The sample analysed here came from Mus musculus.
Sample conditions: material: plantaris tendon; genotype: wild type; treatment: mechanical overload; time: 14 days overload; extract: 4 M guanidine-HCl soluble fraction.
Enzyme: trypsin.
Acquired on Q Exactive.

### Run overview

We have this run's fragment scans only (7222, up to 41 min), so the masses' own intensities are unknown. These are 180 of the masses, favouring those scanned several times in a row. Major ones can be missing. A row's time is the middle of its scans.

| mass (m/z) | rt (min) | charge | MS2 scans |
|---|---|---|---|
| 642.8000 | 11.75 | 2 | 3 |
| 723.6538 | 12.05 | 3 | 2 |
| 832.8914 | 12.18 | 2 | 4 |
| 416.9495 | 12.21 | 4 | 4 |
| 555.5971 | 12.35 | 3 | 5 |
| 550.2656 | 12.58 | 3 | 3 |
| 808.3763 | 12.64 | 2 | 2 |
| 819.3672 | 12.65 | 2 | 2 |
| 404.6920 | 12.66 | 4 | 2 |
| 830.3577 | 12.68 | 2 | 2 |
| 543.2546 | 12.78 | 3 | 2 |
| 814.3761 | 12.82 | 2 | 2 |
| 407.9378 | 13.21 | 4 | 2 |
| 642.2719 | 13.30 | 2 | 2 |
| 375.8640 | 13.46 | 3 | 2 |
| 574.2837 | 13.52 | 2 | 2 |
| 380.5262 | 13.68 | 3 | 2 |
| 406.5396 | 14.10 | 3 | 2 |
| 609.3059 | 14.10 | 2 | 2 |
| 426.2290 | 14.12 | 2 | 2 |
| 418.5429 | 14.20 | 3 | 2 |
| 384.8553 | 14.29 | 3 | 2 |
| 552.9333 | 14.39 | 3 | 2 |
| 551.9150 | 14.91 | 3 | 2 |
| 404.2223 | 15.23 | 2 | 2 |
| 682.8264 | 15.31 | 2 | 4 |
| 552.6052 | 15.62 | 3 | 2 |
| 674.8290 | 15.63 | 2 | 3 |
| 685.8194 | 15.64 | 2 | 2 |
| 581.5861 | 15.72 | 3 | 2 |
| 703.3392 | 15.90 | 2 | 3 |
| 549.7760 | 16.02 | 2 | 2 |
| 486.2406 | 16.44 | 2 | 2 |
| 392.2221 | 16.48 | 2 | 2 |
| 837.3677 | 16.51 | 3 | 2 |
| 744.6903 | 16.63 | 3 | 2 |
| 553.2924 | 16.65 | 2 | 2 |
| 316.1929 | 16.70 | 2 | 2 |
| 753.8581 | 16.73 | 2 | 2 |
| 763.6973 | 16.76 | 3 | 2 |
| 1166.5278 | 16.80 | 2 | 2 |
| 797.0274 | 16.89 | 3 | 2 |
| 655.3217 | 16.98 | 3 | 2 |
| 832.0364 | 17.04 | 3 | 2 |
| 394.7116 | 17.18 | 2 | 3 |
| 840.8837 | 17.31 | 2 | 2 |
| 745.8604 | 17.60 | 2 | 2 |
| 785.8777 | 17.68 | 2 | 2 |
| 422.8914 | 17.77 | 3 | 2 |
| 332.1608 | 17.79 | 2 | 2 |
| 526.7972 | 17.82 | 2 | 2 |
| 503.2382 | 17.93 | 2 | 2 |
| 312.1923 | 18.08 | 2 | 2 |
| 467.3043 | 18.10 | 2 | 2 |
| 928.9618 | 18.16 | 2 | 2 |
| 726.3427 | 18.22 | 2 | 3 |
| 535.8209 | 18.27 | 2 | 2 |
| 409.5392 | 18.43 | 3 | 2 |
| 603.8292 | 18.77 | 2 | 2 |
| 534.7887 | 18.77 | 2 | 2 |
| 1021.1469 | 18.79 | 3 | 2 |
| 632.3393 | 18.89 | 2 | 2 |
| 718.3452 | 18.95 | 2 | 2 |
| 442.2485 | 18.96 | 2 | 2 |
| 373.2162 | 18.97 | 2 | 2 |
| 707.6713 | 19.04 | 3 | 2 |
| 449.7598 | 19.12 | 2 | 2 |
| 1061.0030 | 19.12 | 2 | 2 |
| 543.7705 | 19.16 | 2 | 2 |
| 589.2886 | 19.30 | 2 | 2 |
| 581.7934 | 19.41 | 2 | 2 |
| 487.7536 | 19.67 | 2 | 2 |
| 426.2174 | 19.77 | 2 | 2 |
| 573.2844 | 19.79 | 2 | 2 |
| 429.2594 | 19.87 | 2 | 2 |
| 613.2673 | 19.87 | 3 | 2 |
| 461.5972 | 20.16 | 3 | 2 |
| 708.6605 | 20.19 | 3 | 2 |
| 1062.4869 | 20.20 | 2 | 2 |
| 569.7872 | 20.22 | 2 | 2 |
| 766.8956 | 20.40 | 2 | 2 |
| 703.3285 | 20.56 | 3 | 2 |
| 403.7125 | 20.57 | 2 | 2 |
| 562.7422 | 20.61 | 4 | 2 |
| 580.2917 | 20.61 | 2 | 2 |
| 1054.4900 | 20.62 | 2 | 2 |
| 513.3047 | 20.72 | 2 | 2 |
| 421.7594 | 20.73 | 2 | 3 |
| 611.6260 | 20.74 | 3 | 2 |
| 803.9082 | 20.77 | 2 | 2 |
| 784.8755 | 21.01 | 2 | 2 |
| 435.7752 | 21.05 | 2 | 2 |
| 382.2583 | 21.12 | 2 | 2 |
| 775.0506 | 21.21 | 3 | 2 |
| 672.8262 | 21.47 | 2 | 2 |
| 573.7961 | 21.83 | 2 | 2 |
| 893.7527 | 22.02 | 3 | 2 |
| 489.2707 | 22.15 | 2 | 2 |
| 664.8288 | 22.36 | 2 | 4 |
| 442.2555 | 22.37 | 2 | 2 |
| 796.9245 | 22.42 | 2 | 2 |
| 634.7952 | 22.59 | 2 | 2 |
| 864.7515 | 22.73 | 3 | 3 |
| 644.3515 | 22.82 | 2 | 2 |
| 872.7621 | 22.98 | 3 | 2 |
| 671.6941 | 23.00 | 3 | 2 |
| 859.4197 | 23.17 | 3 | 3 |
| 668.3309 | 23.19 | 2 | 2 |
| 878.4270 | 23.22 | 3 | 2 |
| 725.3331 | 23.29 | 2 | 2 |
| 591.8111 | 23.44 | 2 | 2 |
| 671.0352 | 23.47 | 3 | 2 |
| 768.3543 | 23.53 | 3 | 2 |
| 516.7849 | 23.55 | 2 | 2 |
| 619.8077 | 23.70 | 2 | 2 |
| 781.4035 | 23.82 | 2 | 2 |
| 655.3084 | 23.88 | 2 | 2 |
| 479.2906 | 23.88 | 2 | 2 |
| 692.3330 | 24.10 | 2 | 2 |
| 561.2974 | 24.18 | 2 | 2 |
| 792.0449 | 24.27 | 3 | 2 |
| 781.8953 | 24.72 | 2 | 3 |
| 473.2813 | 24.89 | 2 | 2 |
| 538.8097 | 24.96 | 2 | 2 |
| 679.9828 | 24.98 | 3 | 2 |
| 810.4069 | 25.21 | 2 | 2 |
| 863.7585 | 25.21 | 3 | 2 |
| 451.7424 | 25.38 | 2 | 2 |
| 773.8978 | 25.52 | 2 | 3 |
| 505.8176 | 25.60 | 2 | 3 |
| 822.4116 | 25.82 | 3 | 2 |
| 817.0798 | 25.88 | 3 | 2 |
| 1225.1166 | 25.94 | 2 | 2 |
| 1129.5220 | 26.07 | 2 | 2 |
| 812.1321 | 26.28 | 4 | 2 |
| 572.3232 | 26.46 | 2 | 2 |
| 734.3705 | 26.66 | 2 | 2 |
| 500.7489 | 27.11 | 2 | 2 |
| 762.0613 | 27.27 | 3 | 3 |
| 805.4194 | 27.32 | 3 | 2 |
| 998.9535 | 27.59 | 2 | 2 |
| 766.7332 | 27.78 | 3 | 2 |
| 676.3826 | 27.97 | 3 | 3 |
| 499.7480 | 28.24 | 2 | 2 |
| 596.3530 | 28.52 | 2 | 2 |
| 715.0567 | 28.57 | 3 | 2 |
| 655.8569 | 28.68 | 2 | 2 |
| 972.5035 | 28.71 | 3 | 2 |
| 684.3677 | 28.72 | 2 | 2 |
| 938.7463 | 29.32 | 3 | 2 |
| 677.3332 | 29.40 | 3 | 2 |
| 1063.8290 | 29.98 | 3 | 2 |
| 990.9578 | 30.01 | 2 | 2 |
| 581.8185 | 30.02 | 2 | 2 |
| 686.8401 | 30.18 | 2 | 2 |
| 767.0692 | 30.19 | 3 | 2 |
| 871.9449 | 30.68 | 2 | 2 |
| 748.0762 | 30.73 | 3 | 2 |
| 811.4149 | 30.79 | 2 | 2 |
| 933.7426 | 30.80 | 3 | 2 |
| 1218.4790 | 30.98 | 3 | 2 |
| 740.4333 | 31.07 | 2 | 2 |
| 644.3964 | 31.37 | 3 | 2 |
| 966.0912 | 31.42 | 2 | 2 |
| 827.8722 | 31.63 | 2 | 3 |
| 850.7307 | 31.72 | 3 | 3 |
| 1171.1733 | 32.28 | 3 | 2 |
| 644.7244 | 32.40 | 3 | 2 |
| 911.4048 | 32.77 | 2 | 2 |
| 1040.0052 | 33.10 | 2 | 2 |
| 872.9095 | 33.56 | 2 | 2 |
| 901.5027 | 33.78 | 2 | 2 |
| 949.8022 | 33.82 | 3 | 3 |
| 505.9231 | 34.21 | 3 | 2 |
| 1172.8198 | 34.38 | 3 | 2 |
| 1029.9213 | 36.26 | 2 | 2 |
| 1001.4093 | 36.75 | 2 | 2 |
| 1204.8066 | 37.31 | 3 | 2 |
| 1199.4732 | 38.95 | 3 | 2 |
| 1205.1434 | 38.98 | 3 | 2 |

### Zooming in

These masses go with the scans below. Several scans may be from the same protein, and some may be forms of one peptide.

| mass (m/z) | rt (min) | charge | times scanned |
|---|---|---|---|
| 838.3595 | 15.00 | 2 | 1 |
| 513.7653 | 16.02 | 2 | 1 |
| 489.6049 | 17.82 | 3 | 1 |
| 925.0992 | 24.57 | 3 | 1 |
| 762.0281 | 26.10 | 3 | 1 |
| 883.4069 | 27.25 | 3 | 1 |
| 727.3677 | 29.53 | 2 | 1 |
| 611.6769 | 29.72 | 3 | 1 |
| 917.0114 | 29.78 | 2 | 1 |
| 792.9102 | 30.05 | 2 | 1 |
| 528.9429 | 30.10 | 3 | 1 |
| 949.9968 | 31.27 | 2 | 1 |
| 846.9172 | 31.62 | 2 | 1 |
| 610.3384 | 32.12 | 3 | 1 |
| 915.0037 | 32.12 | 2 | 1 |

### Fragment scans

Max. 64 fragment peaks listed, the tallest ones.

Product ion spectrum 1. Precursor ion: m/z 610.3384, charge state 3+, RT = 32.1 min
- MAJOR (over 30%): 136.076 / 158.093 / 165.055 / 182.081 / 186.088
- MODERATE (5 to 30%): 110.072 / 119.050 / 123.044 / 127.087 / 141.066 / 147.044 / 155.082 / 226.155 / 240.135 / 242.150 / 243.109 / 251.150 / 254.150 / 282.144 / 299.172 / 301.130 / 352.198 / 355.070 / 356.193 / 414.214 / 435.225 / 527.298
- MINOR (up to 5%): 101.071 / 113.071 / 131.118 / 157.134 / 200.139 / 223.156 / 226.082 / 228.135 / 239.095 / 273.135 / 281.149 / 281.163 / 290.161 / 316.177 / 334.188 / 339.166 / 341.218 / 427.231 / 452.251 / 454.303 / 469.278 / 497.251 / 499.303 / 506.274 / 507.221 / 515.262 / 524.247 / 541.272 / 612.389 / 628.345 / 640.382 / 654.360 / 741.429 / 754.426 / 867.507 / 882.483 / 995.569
Candidate: NALQNIILYHLTPGVY
Probability: 99%
Fragment ions:
  101.071 Q immonium
  110.072 H immonium
  127.087 internal PG-CO
  136.076 Y immonium
  155.082 internal PG
  158.093 a2
  182.081 y1
  186.088 b2
  200.139 internal NI-CO
  223.156 internal HL-CO
  228.135 internal NI
  242.150 internal LQ
  243.109 internal QN
  251.150 internal HL
  254.150 internal PGV
  273.135 internal YH-CO
  281.149 y2
  281.163 b3-H2O
  282.144 b3-NH3
  299.172 b3
  301.130 internal YH
  334.188 internal HLT-H2O
  341.218 internal NII
  352.198 internal HLT
  356.193 internal LQN
  414.214 internal LYH
  427.231 b4
  435.225 y4
  454.303 internal NIIL
  469.278 internal LQNI
  515.262 internal YHLT
  524.247 b5-NH3
  527.298 internal ILYH
  541.272 b5
  654.360 b6

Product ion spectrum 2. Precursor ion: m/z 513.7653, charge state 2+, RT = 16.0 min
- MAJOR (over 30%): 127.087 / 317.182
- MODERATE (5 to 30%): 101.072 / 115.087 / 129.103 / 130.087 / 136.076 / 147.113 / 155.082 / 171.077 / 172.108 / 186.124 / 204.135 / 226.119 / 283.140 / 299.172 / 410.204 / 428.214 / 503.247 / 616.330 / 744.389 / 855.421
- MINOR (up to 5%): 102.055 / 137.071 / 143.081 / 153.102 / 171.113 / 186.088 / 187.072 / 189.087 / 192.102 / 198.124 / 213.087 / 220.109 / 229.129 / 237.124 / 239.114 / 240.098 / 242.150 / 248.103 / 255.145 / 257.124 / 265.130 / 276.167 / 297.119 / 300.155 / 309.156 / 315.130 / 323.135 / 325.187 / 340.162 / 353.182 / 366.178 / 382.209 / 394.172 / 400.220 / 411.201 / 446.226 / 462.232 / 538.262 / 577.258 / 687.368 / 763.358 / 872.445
Candidate: unassigned

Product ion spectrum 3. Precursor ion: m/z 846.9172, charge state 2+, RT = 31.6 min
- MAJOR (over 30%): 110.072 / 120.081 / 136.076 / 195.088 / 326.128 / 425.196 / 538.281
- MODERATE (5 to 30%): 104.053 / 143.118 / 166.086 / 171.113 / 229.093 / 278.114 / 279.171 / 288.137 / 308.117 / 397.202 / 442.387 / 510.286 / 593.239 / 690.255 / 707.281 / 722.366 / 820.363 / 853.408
Candidate: HGMVIPSMYNNLGLF
Probability: 99%
Fragment ions:
  104.053 M immonium
  110.072 H immonium
  120.081 F immonium
  136.076 Y immonium
  143.118 internal LG-CO
  166.086 y1
  171.113 internal LG
  195.088 b2
  229.093 internal NN
  278.114 internal YN
  279.171 y2
  288.137 internal GMV
  308.117 b3-H2O
  326.128 b3
  397.202 a4
  425.196 b4
  510.286 a5
  538.281 b5
  593.239 internal PSMYN
  707.281 internal PSMYNN
  722.366 b7
  853.408 b8

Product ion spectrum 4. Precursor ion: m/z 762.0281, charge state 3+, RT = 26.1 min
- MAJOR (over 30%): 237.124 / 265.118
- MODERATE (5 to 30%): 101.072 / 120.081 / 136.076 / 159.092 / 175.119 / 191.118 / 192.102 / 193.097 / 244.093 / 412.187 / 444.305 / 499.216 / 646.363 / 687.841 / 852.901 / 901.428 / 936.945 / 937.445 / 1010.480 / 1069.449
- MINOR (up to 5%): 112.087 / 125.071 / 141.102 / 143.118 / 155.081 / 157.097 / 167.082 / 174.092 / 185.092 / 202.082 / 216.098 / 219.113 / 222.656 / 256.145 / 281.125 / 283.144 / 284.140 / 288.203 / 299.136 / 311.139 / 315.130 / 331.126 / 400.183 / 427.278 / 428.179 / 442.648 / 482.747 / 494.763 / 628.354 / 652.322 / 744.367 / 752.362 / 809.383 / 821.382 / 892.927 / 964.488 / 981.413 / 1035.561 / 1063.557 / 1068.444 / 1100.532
Candidate: TYFAPSNEAWENLDSDIRR
Probability: 99%
Fragment ions:
  112.087 R-NH3 immonium
  120.081 F immonium
  136.076 Y immonium
  157.097 internal PS-CO
  159.092 W immonium
  167.082 internal PS-H2O
  175.119 y1
  185.092 internal PS
  191.118 internal FA-CO
  202.082 internal SN
  216.098 internal NE-CO
  219.113 internal FA
  222.656 y3^2
  237.124 a2
  244.093 internal NE
  265.118 b2
  281.125 internal PSN-H2O
  283.144 internal YF-CO
  299.136 internal PSN
  311.139 internal YF
  315.130 internal NEA
  331.126 internal SNE
  412.187 b3
  427.278 y3-NH3
  428.179 internal PSNE
  444.305 y3
  494.763 y8^2
  499.216 internal PSNEA
  628.354 y5-H2O
  646.363 y5
  652.322 y10^2
  687.841 y11^2
  744.367 y6-NH3
  752.362 y12^2
  809.383 y13^2
  852.901 y14^2
  901.428 y15^2
  936.945 y16^2
  937.445 y16^2 13C
  1010.480 y17^2
  1100.532 y9-NH3

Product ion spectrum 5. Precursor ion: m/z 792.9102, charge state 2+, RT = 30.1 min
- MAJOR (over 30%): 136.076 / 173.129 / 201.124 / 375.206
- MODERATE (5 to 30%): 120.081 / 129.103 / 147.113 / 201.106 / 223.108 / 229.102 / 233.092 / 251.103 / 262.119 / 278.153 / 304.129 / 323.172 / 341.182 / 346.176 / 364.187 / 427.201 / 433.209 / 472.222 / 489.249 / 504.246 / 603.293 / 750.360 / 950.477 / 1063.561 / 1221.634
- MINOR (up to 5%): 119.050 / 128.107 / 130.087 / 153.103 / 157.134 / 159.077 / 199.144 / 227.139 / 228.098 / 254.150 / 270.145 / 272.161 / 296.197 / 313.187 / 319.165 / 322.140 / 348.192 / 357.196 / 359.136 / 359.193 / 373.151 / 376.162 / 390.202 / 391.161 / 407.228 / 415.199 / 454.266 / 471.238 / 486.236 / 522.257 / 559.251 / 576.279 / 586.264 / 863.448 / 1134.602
Candidate: SLYSAISLFNNPMK
Probability: 99%
Fragment ions:
  120.081 F immonium
  129.103 y1-H2O
  130.087 y1-NH3
  136.076 Y immonium
  147.113 y1
  159.077 internal SA
  173.129 a2
  201.106 internal PM-CO
  201.124 b2
  223.108 internal YS-CO
  229.102 internal PM
  233.092 internal YS-H2O
  251.103 internal YS
  254.150 internal SAI-H2O
  262.119 internal FN
  272.161 internal SAI
  278.153 y2
  304.129 internal YSA-H2O
  322.140 internal YSA
  346.176 b3-H2O
  348.192 internal SLF
  357.196 y3-H2O
  359.193 internal SAIS
  364.187 b3
  375.206 y3
  376.162 internal FNN
  433.209 b4-H2O
  471.238 y4-H2O
  472.222 y4-NH3
  489.249 y4
  504.246 b5-H2O
  522.257 b5
  586.264 y5-NH3
  603.293 y5
  750.360 y6
  863.448 y7
  950.477 y8
  1063.561 y9
  1134.602 y10
  1221.634 y11

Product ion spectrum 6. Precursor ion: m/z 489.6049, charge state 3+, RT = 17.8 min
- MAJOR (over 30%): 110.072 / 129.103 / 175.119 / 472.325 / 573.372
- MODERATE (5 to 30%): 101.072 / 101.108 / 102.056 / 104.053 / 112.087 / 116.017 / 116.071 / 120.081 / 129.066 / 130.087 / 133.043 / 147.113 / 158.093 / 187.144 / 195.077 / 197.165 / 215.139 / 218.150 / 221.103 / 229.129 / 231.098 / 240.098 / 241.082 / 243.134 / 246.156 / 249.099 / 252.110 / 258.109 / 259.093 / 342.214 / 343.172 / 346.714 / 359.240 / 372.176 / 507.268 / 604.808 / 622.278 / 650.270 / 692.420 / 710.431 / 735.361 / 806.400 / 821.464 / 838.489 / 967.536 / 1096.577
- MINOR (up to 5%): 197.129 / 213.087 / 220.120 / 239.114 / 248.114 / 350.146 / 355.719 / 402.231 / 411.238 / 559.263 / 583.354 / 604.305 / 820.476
Candidate: KLEEEQHTLLAR
Probability: 99%
Fragment ions:
  101.072 Q immonium
  101.108 a1
  102.056 E immonium
  110.072 H immonium
  112.087 R-NH3 immonium
  158.093 y1-NH3
  175.119 y1
  187.144 internal TL-CO
  197.129 internal TL-H2O
  215.139 internal TL
  221.103 internal HT-H2O
  229.129 y2-NH3
  231.098 internal EE-CO
  239.114 internal HT
  240.098 internal EQ-H2O
  241.082 internal EE-H2O
  243.134 internal LE
  246.156 y2
  258.109 internal EQ
  259.093 internal EE
  342.214 y3-NH3
  346.714 y6-H2O^2
  355.719 y6^2
  359.240 y3
  372.176 internal LEE
  411.238 y7-NH3^2
  472.325 y4
  573.372 y5
  604.305 y10-H2O^2
  604.808 y10-H2O^2 13C
  692.420 y6-H2O
  710.431 y6
  820.476 y7-H2O
  821.464 y7-NH3
  838.489 y7
  967.536 y8
  1096.577 y9

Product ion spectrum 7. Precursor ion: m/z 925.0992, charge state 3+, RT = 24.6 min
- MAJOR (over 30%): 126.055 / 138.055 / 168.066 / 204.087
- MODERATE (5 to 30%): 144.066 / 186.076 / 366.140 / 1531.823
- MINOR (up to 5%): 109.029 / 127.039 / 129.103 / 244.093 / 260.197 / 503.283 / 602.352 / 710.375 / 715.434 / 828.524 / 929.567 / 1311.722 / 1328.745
Candidate: GVNETLLVNELK plus an N-glycan near 1445 Da; its composition is open
Probability: 90%
Fragment ions:
  129.103 a2
  138.055 oxonium HexNAc fragment
  144.066 oxonium HexNAc fragment
  168.066 oxonium HexNAc-2H2O
  186.076 oxonium HexNAc-H2O
  204.087 oxonium HexNAc
  244.093 internal NE
  260.197 y2
  366.140 oxonium HexHexNAc
  503.283 y4
  602.352 y5
  710.375 b7-NH3
  715.434 y6
  828.524 y7
  929.567 y8
  1328.745 Y0
  1531.823 Y1

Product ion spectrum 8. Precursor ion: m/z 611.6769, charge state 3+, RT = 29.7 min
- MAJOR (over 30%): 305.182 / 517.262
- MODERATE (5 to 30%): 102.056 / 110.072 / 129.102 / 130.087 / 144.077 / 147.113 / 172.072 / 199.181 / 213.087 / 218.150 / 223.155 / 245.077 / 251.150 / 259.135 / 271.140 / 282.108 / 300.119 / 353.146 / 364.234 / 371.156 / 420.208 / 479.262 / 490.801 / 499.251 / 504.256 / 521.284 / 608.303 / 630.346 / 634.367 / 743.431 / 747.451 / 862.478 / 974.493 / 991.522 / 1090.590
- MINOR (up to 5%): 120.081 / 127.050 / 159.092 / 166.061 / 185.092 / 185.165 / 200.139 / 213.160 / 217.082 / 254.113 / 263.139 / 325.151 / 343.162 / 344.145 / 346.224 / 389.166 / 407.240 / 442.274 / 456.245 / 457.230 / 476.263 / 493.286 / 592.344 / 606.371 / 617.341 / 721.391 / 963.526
Candidate: NGVIHLIDEVLIPDSAK
Probability: 99%
Fragment ions:
  102.056 E immonium
  110.072 H immonium
  129.102 y1-H2O
  130.087 y1-NH3
  144.077 a2
  147.113 y1
  172.072 b2
  185.092 internal PD-CO
  185.165 internal VI-CO
  200.139 y2-H2O
  213.087 internal PD
  213.160 internal VI
  217.082 internal DE-CO
  218.150 y2
  223.155 internal IH-CO
  245.077 internal DE
  251.150 internal IH
  254.113 b3-NH3
  259.135 y5^2
  271.140 b3
  282.108 internal PDS-H2O
  300.119 internal PDS
  305.182 y3
  344.145 internal DEV
  364.234 internal IHL
  371.156 internal PDSA
  407.240 internal GVIH
  420.208 y4
  457.230 internal IDEV
  479.262 internal HLID
  493.286 a5
  499.251 y5-H2O
  504.256 b5-NH3
  517.262 y5
  521.284 b5
  606.371 a6
  617.341 b6-NH3
  630.346 y6
  634.367 b6
  743.431 y7
  747.451 b7
  862.478 b8
  963.526 a9
  974.493 b9-NH3
  991.522 b9
  1090.590 b10

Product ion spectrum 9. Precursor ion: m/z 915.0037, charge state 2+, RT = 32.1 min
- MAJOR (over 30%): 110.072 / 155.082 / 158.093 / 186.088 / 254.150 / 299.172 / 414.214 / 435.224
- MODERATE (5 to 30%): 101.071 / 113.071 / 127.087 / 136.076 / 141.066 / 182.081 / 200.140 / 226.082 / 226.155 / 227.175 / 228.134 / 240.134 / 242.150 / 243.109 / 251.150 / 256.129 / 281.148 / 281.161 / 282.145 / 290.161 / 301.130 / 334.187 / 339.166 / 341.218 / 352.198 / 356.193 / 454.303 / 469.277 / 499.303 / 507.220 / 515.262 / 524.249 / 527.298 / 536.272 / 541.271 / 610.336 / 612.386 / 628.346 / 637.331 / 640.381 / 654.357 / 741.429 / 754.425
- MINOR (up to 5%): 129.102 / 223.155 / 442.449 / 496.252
Same neutral mass as scan 1, at another charge and at about the same time. Shared peaks include scan 1's b2, b3, b5, b6, y1, y2 and y4.
Candidate: NALQNIILYHLTPGVY
Probability: 99%
Fragment ions:
  101.071 Q immonium
  110.072 H immonium
  136.076 Y immonium
  158.093 a2
  182.081 y1
  186.088 b2
  254.150 internal PGV
  256.129 internal TPG
  281.148 y2
  281.161 b3-H2O
  282.145 b3-NH3
  299.172 b3
  334.187 internal HLT-H2O
  341.218 internal NII
  352.198 internal HLT
  356.193 internal LQN
  414.214 internal LYH
  435.224 y4
  454.303 internal NIIL
  469.277 internal LQNI
  515.262 internal YHLT
  524.249 b5-NH3
  527.298 internal ILYH
  536.272 y5
  541.271 b5
  637.331 b6-NH3
  654.357 b6

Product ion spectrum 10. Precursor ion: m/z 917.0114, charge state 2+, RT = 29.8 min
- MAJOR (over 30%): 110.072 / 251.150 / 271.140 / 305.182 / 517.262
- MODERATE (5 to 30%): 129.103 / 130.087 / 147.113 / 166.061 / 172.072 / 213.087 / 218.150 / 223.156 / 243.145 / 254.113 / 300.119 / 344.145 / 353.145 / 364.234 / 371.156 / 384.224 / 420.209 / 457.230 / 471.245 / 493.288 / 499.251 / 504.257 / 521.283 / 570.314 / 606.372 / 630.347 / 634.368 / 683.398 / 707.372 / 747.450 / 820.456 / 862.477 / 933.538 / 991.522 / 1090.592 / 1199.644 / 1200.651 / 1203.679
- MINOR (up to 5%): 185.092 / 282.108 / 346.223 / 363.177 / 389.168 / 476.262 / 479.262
Same neutral mass as scan 8, at another charge and at about the same time. Shared peaks include scan 8's b9, b10, y1, y2, y3, y4, y5 and y6.
Candidate: NGVIHLIDEVLIPDSAK
Probability: 99%
Fragment ions:
  110.072 H immonium
  129.103 y1-H2O
  130.087 y1-NH3
  147.113 y1
  172.072 b2
  185.092 internal PD-CO
  213.087 internal PD
  218.150 y2
  223.156 internal IH-CO
  243.145 a3
  251.150 internal IH
  254.113 b3-NH3
  271.140 b3
  282.108 internal PDS-H2O
  300.119 internal PDS
  305.182 y3
  344.145 internal DEV
  364.234 internal IHL
  371.156 internal PDSA
  384.224 b4
  420.209 y4
  457.230 internal IDEV
  471.245 internal LIDE
  479.262 internal HLID
  493.288 a5
  499.251 y5-H2O
  504.257 b5-NH3
  517.262 y5
  521.283 b5
  606.372 a6
  630.347 y6
  634.368 b6
  747.450 b7
  862.477 b8
  991.522 b9
  1090.592 b10
  1199.644 y11
  1200.651 y11 13C
  1203.679 b11

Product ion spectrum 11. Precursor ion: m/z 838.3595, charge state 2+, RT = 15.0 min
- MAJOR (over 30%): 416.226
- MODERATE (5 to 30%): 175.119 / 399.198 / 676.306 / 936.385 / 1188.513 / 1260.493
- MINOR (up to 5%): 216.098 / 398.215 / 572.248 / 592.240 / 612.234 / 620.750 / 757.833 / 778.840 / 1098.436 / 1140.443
Candidate: STRAC[+57.0215]TFENEDSMK
Probability: 45%
Fragment ions:
  398.215 b4-H2O
  399.198 b4-NH3
  416.226 b4
  936.385 b8-NH3
  1260.493 y10

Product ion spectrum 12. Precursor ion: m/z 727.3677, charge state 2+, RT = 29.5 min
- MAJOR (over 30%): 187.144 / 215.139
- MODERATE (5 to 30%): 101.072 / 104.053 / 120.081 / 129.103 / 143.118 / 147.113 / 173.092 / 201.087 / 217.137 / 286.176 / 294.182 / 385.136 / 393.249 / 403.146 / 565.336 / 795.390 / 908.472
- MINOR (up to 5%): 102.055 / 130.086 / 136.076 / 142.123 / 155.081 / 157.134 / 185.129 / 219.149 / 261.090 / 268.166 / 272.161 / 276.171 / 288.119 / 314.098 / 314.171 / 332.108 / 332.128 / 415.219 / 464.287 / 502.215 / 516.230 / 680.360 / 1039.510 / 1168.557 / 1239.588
Candidate: TLAEMIDDTAVFK
Probability: 99%
Fragment ions:
  102.055 E immonium
  104.053 M immonium
  120.081 F immonium
  129.103 y1-H2O
  130.086 y1-NH3
  147.113 y1
  155.081 internal TA-H2O
  157.134 internal LA-CO
  173.092 internal TA
  185.129 internal LA
  187.144 a2
  201.087 internal AE
  215.139 b2
  261.090 internal EM
  268.166 b3-H2O
  272.161 internal TAV
  276.171 y2-H2O
  286.176 b3
  288.119 internal DTA
  294.182 y2
  314.098 internal DDT-H2O
  314.171 internal LAE
  332.108 internal DDT
  332.128 internal AEM
  393.249 y3
  403.146 internal DDTA
  415.219 b4
  464.287 y4
  565.336 y5
  680.360 y6
  795.390 y7
  908.472 y8
  1039.510 y9
  1168.557 y10
  1239.588 y11

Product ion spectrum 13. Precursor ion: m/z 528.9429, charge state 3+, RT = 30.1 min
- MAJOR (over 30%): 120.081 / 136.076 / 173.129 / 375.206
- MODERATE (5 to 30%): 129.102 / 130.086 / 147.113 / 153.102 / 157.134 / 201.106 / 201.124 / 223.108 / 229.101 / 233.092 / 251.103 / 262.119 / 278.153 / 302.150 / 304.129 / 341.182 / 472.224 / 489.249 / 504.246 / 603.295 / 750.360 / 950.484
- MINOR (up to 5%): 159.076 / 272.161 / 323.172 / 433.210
Same neutral mass as scan 5, in a different charge state and at about the same time. The peaks in common include that scan's b2, y1, y2, y3, y4, y5, y6 and y8.
Candidate: SLYSAISLFNNPMK
Probability: 99%
Fragment ions:
  120.081 F immonium
  129.102 y1-H2O
  130.086 y1-NH3
  136.076 Y immonium
  147.113 y1
  159.076 internal SA
  173.129 a2
  201.106 internal PM-CO
  201.124 b2
  223.108 internal YS-CO
  229.101 internal PM
  233.092 internal YS-H2O
  251.103 internal YS
  262.119 internal FN
  272.161 internal SAI
  278.153 y2
  302.150 y5^2
  375.206 y3
  433.210 b4-H2O
  472.224 y4-NH3
  489.249 y4
  504.246 b5-H2O
  603.295 y5
  750.360 y6
  950.484 y8

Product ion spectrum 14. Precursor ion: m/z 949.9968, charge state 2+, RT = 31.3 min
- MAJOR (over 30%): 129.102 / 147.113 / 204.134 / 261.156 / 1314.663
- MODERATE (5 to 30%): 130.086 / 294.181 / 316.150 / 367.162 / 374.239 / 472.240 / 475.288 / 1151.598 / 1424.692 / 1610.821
Candidate: VGLSDLYNGQILETIGGK with a sodium ion in place of a proton (+21.982 Da); the site is not settled
Probability: 40%
Fragment ions:
  129.102 a2
  130.086 y1-NH3
  147.113 y1
  204.134 y2
  261.156 y3
  316.150 internal LSD
  374.239 y4
  472.240 b5
  475.288 y5
  1151.598 y11
  1314.663 y12
  1424.692 b13

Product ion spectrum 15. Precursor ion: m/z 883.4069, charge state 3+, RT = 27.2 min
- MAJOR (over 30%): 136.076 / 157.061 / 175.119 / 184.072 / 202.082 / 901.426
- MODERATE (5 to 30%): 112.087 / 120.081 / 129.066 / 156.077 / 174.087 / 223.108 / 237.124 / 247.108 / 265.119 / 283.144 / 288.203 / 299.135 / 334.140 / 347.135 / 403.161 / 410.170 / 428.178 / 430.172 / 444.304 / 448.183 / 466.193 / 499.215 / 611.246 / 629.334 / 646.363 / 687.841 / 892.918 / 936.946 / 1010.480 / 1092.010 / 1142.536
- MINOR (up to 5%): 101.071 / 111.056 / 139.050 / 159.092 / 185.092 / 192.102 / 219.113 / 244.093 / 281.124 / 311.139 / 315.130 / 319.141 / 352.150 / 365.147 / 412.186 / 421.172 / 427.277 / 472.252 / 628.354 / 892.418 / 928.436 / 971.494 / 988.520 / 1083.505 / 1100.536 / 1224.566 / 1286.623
Compared with scan 4, this peptide measures about 364.14 Da heavier. Shared peaks include scan 4's y1, y3, y5, y11^2, y15^2, y16^2 and y17^2.
Candidate: [+57.0215]-GSYTYFAPSNEAWENLDSDIRR
Probability: 75%
Fragment ions:
  112.087 R-NH3 immonium
  120.081 F immonium
  136.076 Y immonium
  159.092 W immonium
  174.087 a2
  175.119 y1
  184.072 b2-H2O
  185.092 internal PS
  202.082 b2
  219.113 internal FA
  237.124 internal YT-CO
  244.093 internal NE
  247.108 internal YT-H2O
  265.119 internal YT
  281.124 internal PSN-H2O
  283.144 internal YF-CO
  299.135 internal PSN
  311.139 internal YF
  315.130 internal NEA
  334.140 internal SYT-H2O
  347.135 b3-H2O
  352.150 internal SYT
  365.147 b3
  410.170 internal YTY-H2O
  412.186 internal TYF
  427.277 y3-NH3
  428.178 internal YTY
  430.172 internal WEN
  444.304 y3
  448.183 b4-H2O
  466.193 b4
  472.252 internal SDIR
  499.215 internal PSNEA
  611.246 b5-H2O
  628.354 y5-H2O
  629.334 y5-NH3
  646.363 y5
  687.841 y11^2
  892.418 y15-H2O^2
  892.918 y15-NH3^2
  901.426 y15^2
  928.436 y16-NH3^2
  936.946 y16^2
  971.494 y8-NH3
  988.520 y8
  1010.480 y17^2
  1083.505 y18-NH3^2
  1092.010 y18^2
  1100.536 y9-NH3
  1142.536 y19^2
  1286.623 y10-NH3

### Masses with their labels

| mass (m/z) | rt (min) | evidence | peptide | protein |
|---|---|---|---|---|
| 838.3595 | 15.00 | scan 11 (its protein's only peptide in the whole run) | STRAC[+57.0215]TFENEDSMK (only a guess) | Mpp4, if the peptide is right (rests on one peptide) |
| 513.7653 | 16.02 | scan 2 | unknown | - |
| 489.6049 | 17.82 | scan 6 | KLEEEQHTLLAR | Ikbip |
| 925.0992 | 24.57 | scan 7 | GVNETLLVNELK, glycosylated (about 1445 Da of glycan, composition uncertain) | Postn |
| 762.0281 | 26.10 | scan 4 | TYFAPSNEAWENLDSDIRR | Postn |
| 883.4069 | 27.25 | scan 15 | [+57.0215]-GSYTYFAPSNEAWENLDSDIRR (uncertain) | Postn, if the peptide is right |
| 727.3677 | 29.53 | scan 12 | TLAEMIDDTAVFK | Ikbip |
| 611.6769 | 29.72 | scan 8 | NGVIHLIDEVLIPDSAK | Postn |
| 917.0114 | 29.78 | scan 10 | NGVIHLIDEVLIPDSAK | Postn |
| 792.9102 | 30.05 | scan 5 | SLYSAISLFNNPMK | Aspn |
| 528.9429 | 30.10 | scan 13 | SLYSAISLFNNPMK | Aspn |
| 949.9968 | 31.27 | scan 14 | VGLSDLYNGQILETIGGK, carrying a sodium ion in place of a proton (+21.982 Da) at an undetermined site (only a guess) | Postn, if the peptide is right |
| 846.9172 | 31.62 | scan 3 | HGMVIPSMYNNLGLF | Postn |
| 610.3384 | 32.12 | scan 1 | NALQNIILYHLTPGVY | Postn |
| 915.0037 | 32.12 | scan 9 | NALQNIILYHLTPGVY | Postn |

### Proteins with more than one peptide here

- Scans 1, 3, 4, 7, 8, 9 and 10: 5 peptides of Periostin (Postn, Q62009). These scans cover residues 135-153, 183-197, 357-373, 559-574 and 599-610 of its 838 residues. Scans 14 and 15 may belong here too.
- Scans 6 and 12: 2 peptides of Inhibitor of nuclear factor kappa-B kinase-interacting protein (Ikbip, Q9DBZ1). These scans cover residues 159-171 and 237-248 of its 373 residues.